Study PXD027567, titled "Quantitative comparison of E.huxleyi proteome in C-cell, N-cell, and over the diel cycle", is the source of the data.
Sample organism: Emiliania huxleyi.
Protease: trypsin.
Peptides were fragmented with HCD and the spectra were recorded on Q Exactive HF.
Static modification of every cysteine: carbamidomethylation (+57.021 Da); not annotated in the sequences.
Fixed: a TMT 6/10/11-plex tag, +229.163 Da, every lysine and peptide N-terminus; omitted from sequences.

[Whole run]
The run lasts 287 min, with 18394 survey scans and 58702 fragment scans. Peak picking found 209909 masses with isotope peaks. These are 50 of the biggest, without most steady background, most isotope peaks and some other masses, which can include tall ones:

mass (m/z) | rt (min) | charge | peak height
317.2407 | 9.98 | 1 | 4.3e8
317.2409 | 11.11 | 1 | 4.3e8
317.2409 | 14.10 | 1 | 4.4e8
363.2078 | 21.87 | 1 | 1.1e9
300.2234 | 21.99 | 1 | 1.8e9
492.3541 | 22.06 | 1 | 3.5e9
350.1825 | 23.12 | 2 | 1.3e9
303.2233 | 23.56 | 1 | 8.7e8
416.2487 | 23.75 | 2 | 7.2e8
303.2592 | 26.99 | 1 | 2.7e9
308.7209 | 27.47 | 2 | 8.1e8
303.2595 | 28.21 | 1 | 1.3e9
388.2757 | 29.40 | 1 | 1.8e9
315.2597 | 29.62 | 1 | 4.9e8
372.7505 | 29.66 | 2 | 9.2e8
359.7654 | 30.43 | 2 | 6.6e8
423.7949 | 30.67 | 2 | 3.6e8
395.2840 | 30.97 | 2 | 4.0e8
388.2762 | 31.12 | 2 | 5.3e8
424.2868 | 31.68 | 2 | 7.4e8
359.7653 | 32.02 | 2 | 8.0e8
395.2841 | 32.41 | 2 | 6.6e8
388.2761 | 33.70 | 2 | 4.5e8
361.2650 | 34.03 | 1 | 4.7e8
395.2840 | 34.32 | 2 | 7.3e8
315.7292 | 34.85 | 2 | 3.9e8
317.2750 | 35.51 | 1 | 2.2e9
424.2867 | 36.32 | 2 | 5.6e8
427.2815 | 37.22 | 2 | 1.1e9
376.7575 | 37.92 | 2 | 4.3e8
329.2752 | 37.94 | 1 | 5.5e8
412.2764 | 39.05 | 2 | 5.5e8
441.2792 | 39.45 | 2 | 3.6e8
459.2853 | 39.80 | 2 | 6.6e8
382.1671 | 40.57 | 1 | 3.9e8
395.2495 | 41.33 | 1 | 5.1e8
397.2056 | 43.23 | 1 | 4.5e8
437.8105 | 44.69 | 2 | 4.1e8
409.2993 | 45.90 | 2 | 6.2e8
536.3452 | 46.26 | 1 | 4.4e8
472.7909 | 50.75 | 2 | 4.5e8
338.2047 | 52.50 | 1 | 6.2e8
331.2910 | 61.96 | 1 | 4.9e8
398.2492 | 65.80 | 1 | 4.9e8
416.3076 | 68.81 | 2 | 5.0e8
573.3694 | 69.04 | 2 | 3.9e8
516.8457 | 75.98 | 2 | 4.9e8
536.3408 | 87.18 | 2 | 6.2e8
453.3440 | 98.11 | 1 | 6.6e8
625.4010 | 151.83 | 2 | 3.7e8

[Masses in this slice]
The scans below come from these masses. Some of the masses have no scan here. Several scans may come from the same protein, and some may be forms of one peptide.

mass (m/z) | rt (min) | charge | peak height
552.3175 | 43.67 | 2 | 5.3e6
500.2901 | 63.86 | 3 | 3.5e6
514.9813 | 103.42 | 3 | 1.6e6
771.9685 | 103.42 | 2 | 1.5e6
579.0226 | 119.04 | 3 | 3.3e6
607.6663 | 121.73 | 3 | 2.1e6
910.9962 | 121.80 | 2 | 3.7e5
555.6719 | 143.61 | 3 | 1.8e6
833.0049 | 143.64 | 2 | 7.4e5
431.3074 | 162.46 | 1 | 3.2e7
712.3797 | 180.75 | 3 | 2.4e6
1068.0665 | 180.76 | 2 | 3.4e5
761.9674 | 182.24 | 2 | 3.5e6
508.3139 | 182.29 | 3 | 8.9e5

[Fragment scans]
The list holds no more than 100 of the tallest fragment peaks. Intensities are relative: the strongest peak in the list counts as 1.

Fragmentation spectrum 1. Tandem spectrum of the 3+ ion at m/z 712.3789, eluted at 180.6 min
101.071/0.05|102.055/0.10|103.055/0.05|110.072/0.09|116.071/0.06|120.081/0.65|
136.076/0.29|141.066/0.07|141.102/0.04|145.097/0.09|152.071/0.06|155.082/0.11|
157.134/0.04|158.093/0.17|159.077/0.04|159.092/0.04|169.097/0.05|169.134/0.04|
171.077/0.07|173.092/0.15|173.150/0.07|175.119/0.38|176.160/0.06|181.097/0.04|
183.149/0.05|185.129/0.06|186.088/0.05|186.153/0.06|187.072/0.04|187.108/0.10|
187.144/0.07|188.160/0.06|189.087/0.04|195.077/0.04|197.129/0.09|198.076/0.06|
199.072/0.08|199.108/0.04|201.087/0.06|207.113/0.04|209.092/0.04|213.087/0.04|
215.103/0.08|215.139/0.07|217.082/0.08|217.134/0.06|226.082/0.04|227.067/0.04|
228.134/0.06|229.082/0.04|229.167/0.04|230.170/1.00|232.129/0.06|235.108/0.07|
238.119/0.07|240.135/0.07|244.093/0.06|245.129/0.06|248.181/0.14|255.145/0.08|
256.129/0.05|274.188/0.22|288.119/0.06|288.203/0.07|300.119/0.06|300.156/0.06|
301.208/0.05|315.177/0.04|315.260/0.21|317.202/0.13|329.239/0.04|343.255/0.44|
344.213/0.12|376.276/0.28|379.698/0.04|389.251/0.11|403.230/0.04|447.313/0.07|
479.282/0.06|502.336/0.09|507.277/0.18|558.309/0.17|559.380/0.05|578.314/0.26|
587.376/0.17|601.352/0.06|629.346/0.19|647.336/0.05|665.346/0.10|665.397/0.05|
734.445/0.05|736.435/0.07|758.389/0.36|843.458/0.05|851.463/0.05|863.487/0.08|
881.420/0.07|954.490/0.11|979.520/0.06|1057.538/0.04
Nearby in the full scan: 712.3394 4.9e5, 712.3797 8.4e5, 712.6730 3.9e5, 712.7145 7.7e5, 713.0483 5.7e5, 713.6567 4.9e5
Labelled peaks: 101.07 is imm(Q), 102.06 is imm(E), 136.08 is imm(Y), 158.09 is y1-NH3+, 175.12 is y1+, 230.17 is cleaved tag, 288.20 is y2+, 300.16 is internal-LAD, 317.20 is b1+, 389.25 is y3+, 502.34 is y4+, 558.31 is b4+, 601.35 is a5+, 629.35 is b5+, 665.40 is y5+, 736.44 is y6+, 758.39 is b6+, 851.46 is y7+, 979.52 is y8+, 1057.54 is b9+
Best hit: SPSGAELADVQDAYLTIR
How sure: very strong

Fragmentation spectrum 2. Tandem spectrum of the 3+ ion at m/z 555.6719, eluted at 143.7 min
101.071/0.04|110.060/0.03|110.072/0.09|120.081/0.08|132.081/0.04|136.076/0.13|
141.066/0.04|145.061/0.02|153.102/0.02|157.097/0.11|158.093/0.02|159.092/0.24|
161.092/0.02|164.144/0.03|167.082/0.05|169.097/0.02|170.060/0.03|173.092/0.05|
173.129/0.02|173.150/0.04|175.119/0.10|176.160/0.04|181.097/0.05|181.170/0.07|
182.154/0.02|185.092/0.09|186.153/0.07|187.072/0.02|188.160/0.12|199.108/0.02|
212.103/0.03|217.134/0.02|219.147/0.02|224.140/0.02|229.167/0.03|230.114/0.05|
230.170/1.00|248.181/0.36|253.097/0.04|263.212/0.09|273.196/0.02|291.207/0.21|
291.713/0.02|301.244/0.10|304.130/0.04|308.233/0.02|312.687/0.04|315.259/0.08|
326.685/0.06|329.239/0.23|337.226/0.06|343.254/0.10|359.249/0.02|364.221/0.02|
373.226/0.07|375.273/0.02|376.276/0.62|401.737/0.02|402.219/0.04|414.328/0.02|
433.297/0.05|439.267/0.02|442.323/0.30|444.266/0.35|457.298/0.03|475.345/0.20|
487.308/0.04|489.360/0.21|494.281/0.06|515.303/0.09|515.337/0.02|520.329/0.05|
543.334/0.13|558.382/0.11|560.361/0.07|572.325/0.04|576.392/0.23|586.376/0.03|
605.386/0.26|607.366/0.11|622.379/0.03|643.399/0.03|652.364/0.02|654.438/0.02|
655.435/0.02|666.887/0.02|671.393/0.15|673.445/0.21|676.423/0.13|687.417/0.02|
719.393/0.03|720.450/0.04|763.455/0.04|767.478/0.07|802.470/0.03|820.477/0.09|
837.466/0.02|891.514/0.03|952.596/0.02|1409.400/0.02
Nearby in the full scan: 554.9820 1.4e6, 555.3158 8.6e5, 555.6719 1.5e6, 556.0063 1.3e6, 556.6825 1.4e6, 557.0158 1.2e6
Labelled peaks: 136.08 is imm(Y), 212.10 is internal-GAT-H2O, 230.11 is internal-GAT, 230.17 is cleaved tag, 301.24 is a1+, 329.24 is b1+, 337.23 is y4++, 359.25 is y1-NH3+, 376.28 is y1+, 414.33 is a2+, 442.32 is b2+, 489.36 is y2+, 558.38 is y3-H2O+, 576.39 is y3+, 605.39 is b3+, 655.44 is y4-H2O+, 673.45 is y4+, 676.42 is b4+, 763.46 is b5+, 802.47 is b6-H2O+, 820.48 is b6+, 891.51 is b7+
Best hit: VLYASGATPSLK
How sure: very strong

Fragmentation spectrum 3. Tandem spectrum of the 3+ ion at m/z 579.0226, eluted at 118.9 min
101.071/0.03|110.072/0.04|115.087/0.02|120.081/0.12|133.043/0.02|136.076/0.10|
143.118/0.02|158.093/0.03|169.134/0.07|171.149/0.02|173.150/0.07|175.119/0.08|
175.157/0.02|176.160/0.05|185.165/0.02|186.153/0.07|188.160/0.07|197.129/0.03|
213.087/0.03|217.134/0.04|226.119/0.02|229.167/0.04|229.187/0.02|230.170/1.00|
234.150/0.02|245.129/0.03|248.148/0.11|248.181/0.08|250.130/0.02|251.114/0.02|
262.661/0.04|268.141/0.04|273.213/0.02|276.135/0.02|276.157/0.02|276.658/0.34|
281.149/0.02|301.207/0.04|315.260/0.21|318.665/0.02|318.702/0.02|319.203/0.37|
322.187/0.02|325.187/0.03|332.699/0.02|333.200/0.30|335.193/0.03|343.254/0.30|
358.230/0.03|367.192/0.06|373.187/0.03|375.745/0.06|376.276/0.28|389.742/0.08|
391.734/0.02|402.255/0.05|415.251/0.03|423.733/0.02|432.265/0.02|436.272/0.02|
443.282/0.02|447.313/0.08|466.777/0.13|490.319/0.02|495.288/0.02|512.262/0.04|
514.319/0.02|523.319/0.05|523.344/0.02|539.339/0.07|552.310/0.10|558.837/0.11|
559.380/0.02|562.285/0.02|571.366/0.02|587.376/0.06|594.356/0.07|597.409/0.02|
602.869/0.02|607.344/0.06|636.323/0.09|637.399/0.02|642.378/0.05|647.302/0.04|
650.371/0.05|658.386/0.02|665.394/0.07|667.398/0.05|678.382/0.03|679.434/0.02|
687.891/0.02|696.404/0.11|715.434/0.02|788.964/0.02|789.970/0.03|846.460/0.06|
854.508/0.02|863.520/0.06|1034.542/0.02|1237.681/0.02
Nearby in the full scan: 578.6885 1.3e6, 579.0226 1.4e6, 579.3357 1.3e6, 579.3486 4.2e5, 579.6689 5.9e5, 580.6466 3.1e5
Labelled peaks: 101.07 is imm(Q), 120.08 is imm(F), 136.08 is imm(Y), 230.17 is cleaved tag, 315.26 is a1+, 325.19 is internal-PVQ, 343.25 is b1+, 373.19 is internal-PFQ, 376.28 is y1+, 432.27 is y5++, 436.27 is b5++, 539.34 is y2+, 559.38 is a3+, 587.38 is b3+, 650.37 is y3-NH3+, 667.40 is y3+, 687.89 is y9-NH3++, 696.40 is y9++, 715.43 is b4+, 854.51 is b5-NH3+, 863.52 is y5+
Best hit: LPFQRPVQYK isolated at M+1
How sure: very strong

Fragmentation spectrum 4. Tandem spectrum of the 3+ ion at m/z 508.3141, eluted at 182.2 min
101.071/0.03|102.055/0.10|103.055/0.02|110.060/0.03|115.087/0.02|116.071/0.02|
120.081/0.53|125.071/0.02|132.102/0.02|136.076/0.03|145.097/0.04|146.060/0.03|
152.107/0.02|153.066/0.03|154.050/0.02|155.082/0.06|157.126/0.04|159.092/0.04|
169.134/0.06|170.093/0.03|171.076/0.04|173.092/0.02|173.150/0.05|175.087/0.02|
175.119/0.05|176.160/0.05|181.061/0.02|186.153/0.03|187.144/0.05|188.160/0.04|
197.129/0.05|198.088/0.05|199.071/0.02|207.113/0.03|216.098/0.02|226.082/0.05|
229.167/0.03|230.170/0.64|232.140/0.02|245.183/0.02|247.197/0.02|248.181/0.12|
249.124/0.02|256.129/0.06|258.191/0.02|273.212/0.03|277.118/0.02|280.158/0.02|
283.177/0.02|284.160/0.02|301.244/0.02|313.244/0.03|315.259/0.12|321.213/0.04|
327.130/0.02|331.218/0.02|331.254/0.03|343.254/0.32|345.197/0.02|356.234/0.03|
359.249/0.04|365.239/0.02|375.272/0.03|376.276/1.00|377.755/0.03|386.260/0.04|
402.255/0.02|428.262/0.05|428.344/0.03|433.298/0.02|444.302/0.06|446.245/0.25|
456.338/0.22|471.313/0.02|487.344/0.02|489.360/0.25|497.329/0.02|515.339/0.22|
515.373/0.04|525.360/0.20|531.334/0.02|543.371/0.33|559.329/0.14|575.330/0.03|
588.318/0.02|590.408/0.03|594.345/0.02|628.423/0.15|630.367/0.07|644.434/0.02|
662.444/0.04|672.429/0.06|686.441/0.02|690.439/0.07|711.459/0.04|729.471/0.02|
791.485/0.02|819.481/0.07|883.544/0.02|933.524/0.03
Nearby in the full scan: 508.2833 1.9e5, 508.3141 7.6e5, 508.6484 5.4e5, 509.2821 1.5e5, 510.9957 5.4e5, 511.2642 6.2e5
Labelled peaks: 102.06 is imm(E), 120.08 is imm(F), 198.09 is internal-NT-H2O, 216.10 is internal-NT, 230.17 is cleaved tag, 245.18 is y2++, 249.12 is internal-FE-CO, 277.12 is internal-FE, 315.26 is a1+, 343.25 is b1+, 359.25 is y1-NH3+, 376.28 is y1+, 428.34 is a2+, 456.34 is b2+, 489.36 is y2+, 515.37 is a3+, 525.36 is b3-H2O+, 543.37 is b3+, 590.41 is y3+, 662.44 is a4+, 672.43 is b4-H2O+, 686.44 is y4-H2O+, 690.44 is b4+, 791.49 is a5+, 819.48 is b5+, 933.52 is b6+
Best hit: LLSFENTIK
How sure: very strong

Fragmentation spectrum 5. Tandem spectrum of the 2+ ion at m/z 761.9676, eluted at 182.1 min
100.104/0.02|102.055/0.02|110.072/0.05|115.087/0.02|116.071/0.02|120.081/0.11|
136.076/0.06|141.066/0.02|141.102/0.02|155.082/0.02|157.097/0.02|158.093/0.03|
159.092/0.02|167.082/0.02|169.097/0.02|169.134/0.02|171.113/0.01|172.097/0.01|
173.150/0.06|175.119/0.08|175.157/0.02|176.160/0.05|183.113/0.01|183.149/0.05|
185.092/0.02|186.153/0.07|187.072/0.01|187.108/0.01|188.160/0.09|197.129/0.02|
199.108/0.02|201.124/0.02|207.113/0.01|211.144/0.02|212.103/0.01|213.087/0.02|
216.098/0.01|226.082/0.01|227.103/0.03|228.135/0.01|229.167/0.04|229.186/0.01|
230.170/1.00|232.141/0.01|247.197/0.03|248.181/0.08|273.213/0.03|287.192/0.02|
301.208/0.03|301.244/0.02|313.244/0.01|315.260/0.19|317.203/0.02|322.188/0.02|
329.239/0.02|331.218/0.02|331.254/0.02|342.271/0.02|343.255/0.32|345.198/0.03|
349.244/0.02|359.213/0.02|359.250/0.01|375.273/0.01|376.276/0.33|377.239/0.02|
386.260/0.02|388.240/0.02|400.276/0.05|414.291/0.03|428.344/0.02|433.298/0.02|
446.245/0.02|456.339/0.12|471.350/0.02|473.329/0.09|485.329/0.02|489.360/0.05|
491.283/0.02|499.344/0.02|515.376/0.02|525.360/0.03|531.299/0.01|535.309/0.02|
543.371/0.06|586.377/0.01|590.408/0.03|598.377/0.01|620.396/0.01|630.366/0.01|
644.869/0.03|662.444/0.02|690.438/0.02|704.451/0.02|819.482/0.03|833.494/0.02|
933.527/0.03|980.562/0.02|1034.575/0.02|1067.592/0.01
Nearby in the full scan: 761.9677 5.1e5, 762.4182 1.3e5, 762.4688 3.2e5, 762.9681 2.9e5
Same neutral mass as scan 4, in a different charge state and at about the same time. Recurring here: that scan's b2+, b3+, b4+, b5+, b6+, y1+, y2+ and y3+.
Labelled peaks: 102.06 is imm(E), 120.08 is imm(F), 230.17 is cleaved tag, 315.26 is a1+, 343.26 is b1+, 359.25 is y1-NH3+, 376.28 is y1+, 428.34 is a2+, 456.34 is b2+, 471.35 is y2-H2O+, 489.36 is y2+, 515.38 is a3+, 525.36 is b3-H2O+, 543.37 is b3+, 590.41 is y3+, 662.44 is a4+, 690.44 is b4+, 704.45 is y4+, 819.48 is b5+, 833.49 is y5+, 933.53 is b6+, 980.56 is y6+, 1034.58 is b7+, 1067.59 is y7+
Best hit: LLSFENTIK
How sure: very strong

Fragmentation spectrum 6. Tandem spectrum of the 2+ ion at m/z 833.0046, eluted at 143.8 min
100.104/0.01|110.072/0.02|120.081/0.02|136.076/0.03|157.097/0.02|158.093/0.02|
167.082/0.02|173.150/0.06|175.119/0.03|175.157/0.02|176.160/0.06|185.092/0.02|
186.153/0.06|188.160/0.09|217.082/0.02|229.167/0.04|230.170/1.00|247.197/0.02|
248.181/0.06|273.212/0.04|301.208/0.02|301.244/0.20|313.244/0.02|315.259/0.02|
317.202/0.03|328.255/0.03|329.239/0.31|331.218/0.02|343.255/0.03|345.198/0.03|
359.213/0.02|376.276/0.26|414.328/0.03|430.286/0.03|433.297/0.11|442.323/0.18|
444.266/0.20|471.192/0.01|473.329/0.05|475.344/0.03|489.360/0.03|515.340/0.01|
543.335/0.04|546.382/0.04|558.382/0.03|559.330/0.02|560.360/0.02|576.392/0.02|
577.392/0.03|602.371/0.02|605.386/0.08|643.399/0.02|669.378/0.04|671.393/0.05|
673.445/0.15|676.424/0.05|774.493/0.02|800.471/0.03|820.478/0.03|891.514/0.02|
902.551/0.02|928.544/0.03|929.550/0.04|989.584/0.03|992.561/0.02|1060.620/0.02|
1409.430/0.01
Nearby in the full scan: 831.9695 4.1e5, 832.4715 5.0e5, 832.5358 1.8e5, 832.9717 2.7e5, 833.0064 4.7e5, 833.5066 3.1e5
Same neutral mass as scan 2, in a different charge state and at about the same time. The peaks in common include scan 2's b3+, b4+, b6+, b7+, y1+, y2+, y3+ and y4+.
Labelled peaks: 136.08 is imm(Y), 230.17 is cleaved tag, 301.24 is a1+, 329.24 is b1+, 376.28 is y1+, 414.33 is a2+, 442.32 is b2+, 489.36 is y2+, 558.38 is y3-H2O+, 576.39 is y3+, 577.39 is a3+, 605.39 is b3+, 673.45 is y4+, 676.42 is b4+, 774.49 is y5+, 820.48 is b6+, 891.51 is b7+, 902.55 is y7+, 989.58 is y8+, 992.56 is b8+, 1060.62 is y9+
Best hit: VLYASGATPSLK
How sure: very strong

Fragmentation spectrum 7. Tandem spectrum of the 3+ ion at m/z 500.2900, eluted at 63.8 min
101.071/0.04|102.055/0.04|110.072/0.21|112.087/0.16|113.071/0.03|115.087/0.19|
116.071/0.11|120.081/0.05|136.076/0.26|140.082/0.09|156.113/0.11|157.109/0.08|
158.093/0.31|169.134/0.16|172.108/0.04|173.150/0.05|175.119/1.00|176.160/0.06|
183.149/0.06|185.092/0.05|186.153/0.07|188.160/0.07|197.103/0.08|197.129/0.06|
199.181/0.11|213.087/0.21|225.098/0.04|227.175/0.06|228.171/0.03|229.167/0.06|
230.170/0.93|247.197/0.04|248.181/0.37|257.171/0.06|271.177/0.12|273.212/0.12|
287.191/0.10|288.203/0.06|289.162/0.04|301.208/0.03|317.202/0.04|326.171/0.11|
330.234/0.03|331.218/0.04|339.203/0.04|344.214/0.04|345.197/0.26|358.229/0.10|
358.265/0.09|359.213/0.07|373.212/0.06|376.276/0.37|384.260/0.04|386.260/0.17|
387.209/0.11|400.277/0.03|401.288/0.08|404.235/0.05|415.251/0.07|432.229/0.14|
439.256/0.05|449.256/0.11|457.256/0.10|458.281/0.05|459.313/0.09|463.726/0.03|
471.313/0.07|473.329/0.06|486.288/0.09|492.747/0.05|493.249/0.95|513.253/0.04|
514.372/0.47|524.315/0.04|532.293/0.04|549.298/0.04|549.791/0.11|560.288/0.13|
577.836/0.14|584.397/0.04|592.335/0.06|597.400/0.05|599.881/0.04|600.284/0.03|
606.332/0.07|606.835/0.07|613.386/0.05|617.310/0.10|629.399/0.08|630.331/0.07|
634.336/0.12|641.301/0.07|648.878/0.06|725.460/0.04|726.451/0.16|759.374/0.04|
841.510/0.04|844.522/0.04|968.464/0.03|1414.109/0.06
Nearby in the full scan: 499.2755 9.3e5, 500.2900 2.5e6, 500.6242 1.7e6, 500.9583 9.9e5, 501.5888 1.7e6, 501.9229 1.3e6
Labelled peaks: 101.07 is imm(Q), 112.09 is imm(R-NH3), 157.11 is y1-H2O+, 158.09 is y1-NH3+, 175.12 is y1+, 230.17 is cleaved tag, 271.18 is y2-NH3+, 288.20 is y2+, 317.20 is a1+, 326.17 is internal-PDI, 345.20 is b1+, 384.26 is y3-NH3+, 387.21 is b5++, 401.29 is y3+, 404.24 is a2+, 432.23 is b2+, 439.26 is internal-PDIL, 493.25 is b7++, 514.37 is y4+, 532.29 is a3+, 549.79 is b8++, 560.29 is b3+, 577.84 is y10++, 600.28 is b4-NH3+, 606.33 is b9++, 606.84 is b9++ isotope, 617.31 is b4+, 629.40 is y5+, 726.45 is y6+, 968.46 is b7-NH3+
Best hit: DSQGRPDILLR
How sure: very strong

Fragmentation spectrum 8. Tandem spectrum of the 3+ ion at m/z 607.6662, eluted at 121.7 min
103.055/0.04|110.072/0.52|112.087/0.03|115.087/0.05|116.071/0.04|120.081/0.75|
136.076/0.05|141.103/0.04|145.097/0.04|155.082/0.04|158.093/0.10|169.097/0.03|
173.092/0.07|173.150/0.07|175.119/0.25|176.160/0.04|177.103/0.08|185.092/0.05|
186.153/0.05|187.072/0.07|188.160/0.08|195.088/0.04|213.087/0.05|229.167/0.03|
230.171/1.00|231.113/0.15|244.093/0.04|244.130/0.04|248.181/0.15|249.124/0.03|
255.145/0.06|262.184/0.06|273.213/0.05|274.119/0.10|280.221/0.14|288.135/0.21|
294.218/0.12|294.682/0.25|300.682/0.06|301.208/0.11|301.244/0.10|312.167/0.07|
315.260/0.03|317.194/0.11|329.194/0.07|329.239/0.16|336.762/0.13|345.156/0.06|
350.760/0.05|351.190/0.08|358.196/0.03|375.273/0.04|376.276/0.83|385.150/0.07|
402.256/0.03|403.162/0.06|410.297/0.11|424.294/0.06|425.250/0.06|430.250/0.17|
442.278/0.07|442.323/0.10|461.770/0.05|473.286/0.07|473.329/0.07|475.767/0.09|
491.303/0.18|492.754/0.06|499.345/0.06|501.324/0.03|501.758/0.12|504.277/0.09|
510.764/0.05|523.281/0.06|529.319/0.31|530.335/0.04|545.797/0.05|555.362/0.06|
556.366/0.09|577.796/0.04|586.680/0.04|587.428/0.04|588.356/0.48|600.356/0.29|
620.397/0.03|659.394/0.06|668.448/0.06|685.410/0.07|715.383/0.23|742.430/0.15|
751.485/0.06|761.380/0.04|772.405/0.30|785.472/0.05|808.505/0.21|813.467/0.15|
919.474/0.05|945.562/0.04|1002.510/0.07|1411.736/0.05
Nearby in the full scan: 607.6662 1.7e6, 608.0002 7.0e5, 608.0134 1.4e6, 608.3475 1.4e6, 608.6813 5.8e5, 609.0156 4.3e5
Labelled peaks: 120.08 is imm(F), 230.17 is cleaved tag, 244.09 is internal-ADG, 244.13 is internal-TAA, 273.21 is a1+, 294.68 is y3++, 301.21 is b1+, 376.28 is y1+, 402.26 is a2+, 430.25 is b2+, 491.30 is y2+, 501.32 is a3+, 529.32 is b3+, 588.36 is y3+, 600.36 is b4+, 659.39 is y4+, 715.38 is b5+, 772.41 is b6+, 919.47 is b7+, 1002.51 is b8-H2O+
Best hit: AEVADGFTAAAPDK
How sure: very strong
Apparently also in the isolation window: VLGGEGAHGM[Oxidation]LILGPR (3+), giving 175.12 is y1+, 329.19 is y3+, 442.28 is y4+, 442.32 is b2+, 499.35 is b3+, 555.36 is y5+, 556.37 is b4+, 668.45 is y6+, 685.41 is b5+, 742.43 is b6+, 813.47 is b7+

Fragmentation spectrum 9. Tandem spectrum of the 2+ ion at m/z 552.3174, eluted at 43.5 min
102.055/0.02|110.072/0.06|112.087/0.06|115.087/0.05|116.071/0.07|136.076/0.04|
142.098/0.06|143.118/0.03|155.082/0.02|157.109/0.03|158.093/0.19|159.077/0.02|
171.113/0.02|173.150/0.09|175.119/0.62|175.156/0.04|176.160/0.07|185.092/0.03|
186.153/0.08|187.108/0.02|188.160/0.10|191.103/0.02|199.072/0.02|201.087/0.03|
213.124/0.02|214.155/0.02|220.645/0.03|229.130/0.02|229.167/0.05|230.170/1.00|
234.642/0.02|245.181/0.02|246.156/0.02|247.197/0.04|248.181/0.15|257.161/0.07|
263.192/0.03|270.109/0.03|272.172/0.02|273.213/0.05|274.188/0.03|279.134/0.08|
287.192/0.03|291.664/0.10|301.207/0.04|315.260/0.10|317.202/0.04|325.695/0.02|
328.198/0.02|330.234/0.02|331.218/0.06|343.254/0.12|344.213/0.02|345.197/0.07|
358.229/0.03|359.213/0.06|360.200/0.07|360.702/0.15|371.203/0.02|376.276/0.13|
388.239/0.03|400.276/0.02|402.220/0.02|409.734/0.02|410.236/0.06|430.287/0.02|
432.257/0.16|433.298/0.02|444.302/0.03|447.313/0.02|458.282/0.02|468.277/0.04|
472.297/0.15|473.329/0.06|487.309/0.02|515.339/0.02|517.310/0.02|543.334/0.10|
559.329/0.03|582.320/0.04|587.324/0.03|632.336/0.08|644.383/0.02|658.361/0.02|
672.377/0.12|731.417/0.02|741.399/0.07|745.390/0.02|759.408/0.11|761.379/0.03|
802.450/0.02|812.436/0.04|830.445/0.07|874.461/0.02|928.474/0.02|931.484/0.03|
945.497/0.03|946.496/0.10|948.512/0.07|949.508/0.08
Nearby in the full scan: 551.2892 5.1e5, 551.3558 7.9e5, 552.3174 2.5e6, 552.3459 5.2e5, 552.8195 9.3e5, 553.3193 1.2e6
Labelled peaks: 102.06 is imm(E), 112.09 is imm(R-NH3), 157.11 is y1-H2O+, 158.09 is y1-NH3+, 175.12 is y1+, 230.17 is cleaved tag, 257.16 is y2-NH3+, 274.19 is y2+, 315.26 is a1+, 328.20 is y3-NH3+, 343.25 is b1+, 432.26 is y4+, 444.30 is a2+, 472.30 is b2+, 515.34 is a3+, 543.33 is b3+, 632.34 is y6+, 644.38 is a4+, 672.38 is b4+, 731.42 is a5+, 741.40 is b5-H2O+, 759.41 is b5+, 761.38 is y7+, 802.45 is a6+, 812.44 is b6-H2O+, 830.45 is b6+
Best hit: LEAESAVR
How sure: very strong

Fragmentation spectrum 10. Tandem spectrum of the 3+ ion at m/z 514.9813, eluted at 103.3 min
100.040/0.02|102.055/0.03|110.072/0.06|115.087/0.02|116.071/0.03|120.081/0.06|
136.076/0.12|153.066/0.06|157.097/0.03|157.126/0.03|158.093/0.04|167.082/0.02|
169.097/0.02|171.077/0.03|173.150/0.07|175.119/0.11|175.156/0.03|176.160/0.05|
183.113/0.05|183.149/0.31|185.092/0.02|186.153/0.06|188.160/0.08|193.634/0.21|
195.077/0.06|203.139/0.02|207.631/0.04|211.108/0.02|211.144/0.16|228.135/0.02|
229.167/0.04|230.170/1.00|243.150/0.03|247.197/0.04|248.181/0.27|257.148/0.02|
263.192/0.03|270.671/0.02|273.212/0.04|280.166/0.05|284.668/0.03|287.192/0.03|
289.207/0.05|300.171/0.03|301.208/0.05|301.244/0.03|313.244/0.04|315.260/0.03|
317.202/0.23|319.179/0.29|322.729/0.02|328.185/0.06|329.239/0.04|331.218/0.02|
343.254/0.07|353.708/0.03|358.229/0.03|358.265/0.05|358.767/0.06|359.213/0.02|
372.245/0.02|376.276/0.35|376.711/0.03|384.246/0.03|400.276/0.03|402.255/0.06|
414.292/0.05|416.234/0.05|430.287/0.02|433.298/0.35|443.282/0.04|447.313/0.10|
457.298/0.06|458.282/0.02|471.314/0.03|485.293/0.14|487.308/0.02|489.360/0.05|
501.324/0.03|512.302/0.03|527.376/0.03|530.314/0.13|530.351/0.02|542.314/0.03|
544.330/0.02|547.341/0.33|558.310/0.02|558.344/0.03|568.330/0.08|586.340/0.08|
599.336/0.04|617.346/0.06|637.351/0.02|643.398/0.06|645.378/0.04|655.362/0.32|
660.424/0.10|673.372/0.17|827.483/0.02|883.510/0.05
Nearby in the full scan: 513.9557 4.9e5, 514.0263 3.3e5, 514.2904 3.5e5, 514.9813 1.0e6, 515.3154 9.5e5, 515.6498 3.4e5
Labelled peaks: 230.17 is cleaved tag, 289.21 is a1+, 317.20 is b1+, 358.27 is y1-H2O+, 376.28 is y1+, 433.30 is y2+, 457.30 is a3+, 485.29 is b3+, 530.31 is y3-NH3+, 547.34 is y3+, 558.34 is a4+, 568.33 is b4-H2O+, 586.34 is b4+, 643.40 is y4-NH3+, 645.38 is a5+, 655.36 is b5-H2O+, 660.42 is y4+, 673.37 is b5+, 883.51 is b7+
Best hit: SPATSPLLNGK
How sure: very strong

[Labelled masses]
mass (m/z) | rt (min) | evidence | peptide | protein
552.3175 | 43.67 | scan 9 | LEAESAVR | Plastid lipid-associated protein/fibrillin conserved domain-containing protein (R1CZ33)
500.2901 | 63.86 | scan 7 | DSQGRPDILLR | Plastid lipid-associated protein/fibrillin conserved domain-containing protein (R1CZ33)
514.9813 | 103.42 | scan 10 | SPATSPLLNGK | Plastid lipid-associated protein/fibrillin conserved domain-containing protein (R1CZ33)
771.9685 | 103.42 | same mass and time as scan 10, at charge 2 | SPATSPLLNGK | Plastid lipid-associated protein/fibrillin conserved domain-containing protein (R1CZ33)
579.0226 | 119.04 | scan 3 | LPFQRPVQYK isolated at M+1 | Plastid lipid-associated protein/fibrillin conserved domain-containing protein (R1CZ33)
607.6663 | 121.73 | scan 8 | AEVADGFTAAAPDK | Plastid lipid-associated protein/fibrillin conserved domain-containing protein (R1CZ33)
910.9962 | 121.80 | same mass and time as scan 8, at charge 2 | AEVADGFTAAAPDK | Plastid lipid-associated protein/fibrillin conserved domain-containing protein (R1CZ33)
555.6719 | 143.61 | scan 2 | VLYASGATPSLK | Plastid lipid-associated protein/fibrillin conserved domain-containing protein (R1CZ33)
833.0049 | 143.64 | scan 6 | VLYASGATPSLK | Plastid lipid-associated protein/fibrillin conserved domain-containing protein (R1CZ33)
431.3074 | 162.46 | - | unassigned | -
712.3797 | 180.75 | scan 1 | SPSGAELADVQDAYLTIR | Plastid lipid-associated protein/fibrillin conserved domain-containing protein (R1CZ33)
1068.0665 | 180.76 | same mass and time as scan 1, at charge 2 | SPSGAELADVQDAYLTIR | Plastid lipid-associated protein/fibrillin conserved domain-containing protein (R1CZ33)
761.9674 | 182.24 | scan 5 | LLSFENTIK | Plastid lipid-associated protein/fibrillin conserved domain-containing protein (R1CZ33)
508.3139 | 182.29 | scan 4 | LLSFENTIK | Plastid lipid-associated protein/fibrillin conserved domain-containing protein (R1CZ33)

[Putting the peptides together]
- Scans 1, 2, 3, 4, 5, 6, 7, 8, 9 and 10: 8 peptides of Plastid lipid-associated protein/fibrillin conserved domain-containing protein (EMIHUDRAFT_453257, R1CZ33). These scans cover residues 74-87, 105-115, 118-129, 144-161, 175-183, 188-195, 212-221 and 238-248 of its 276 residues.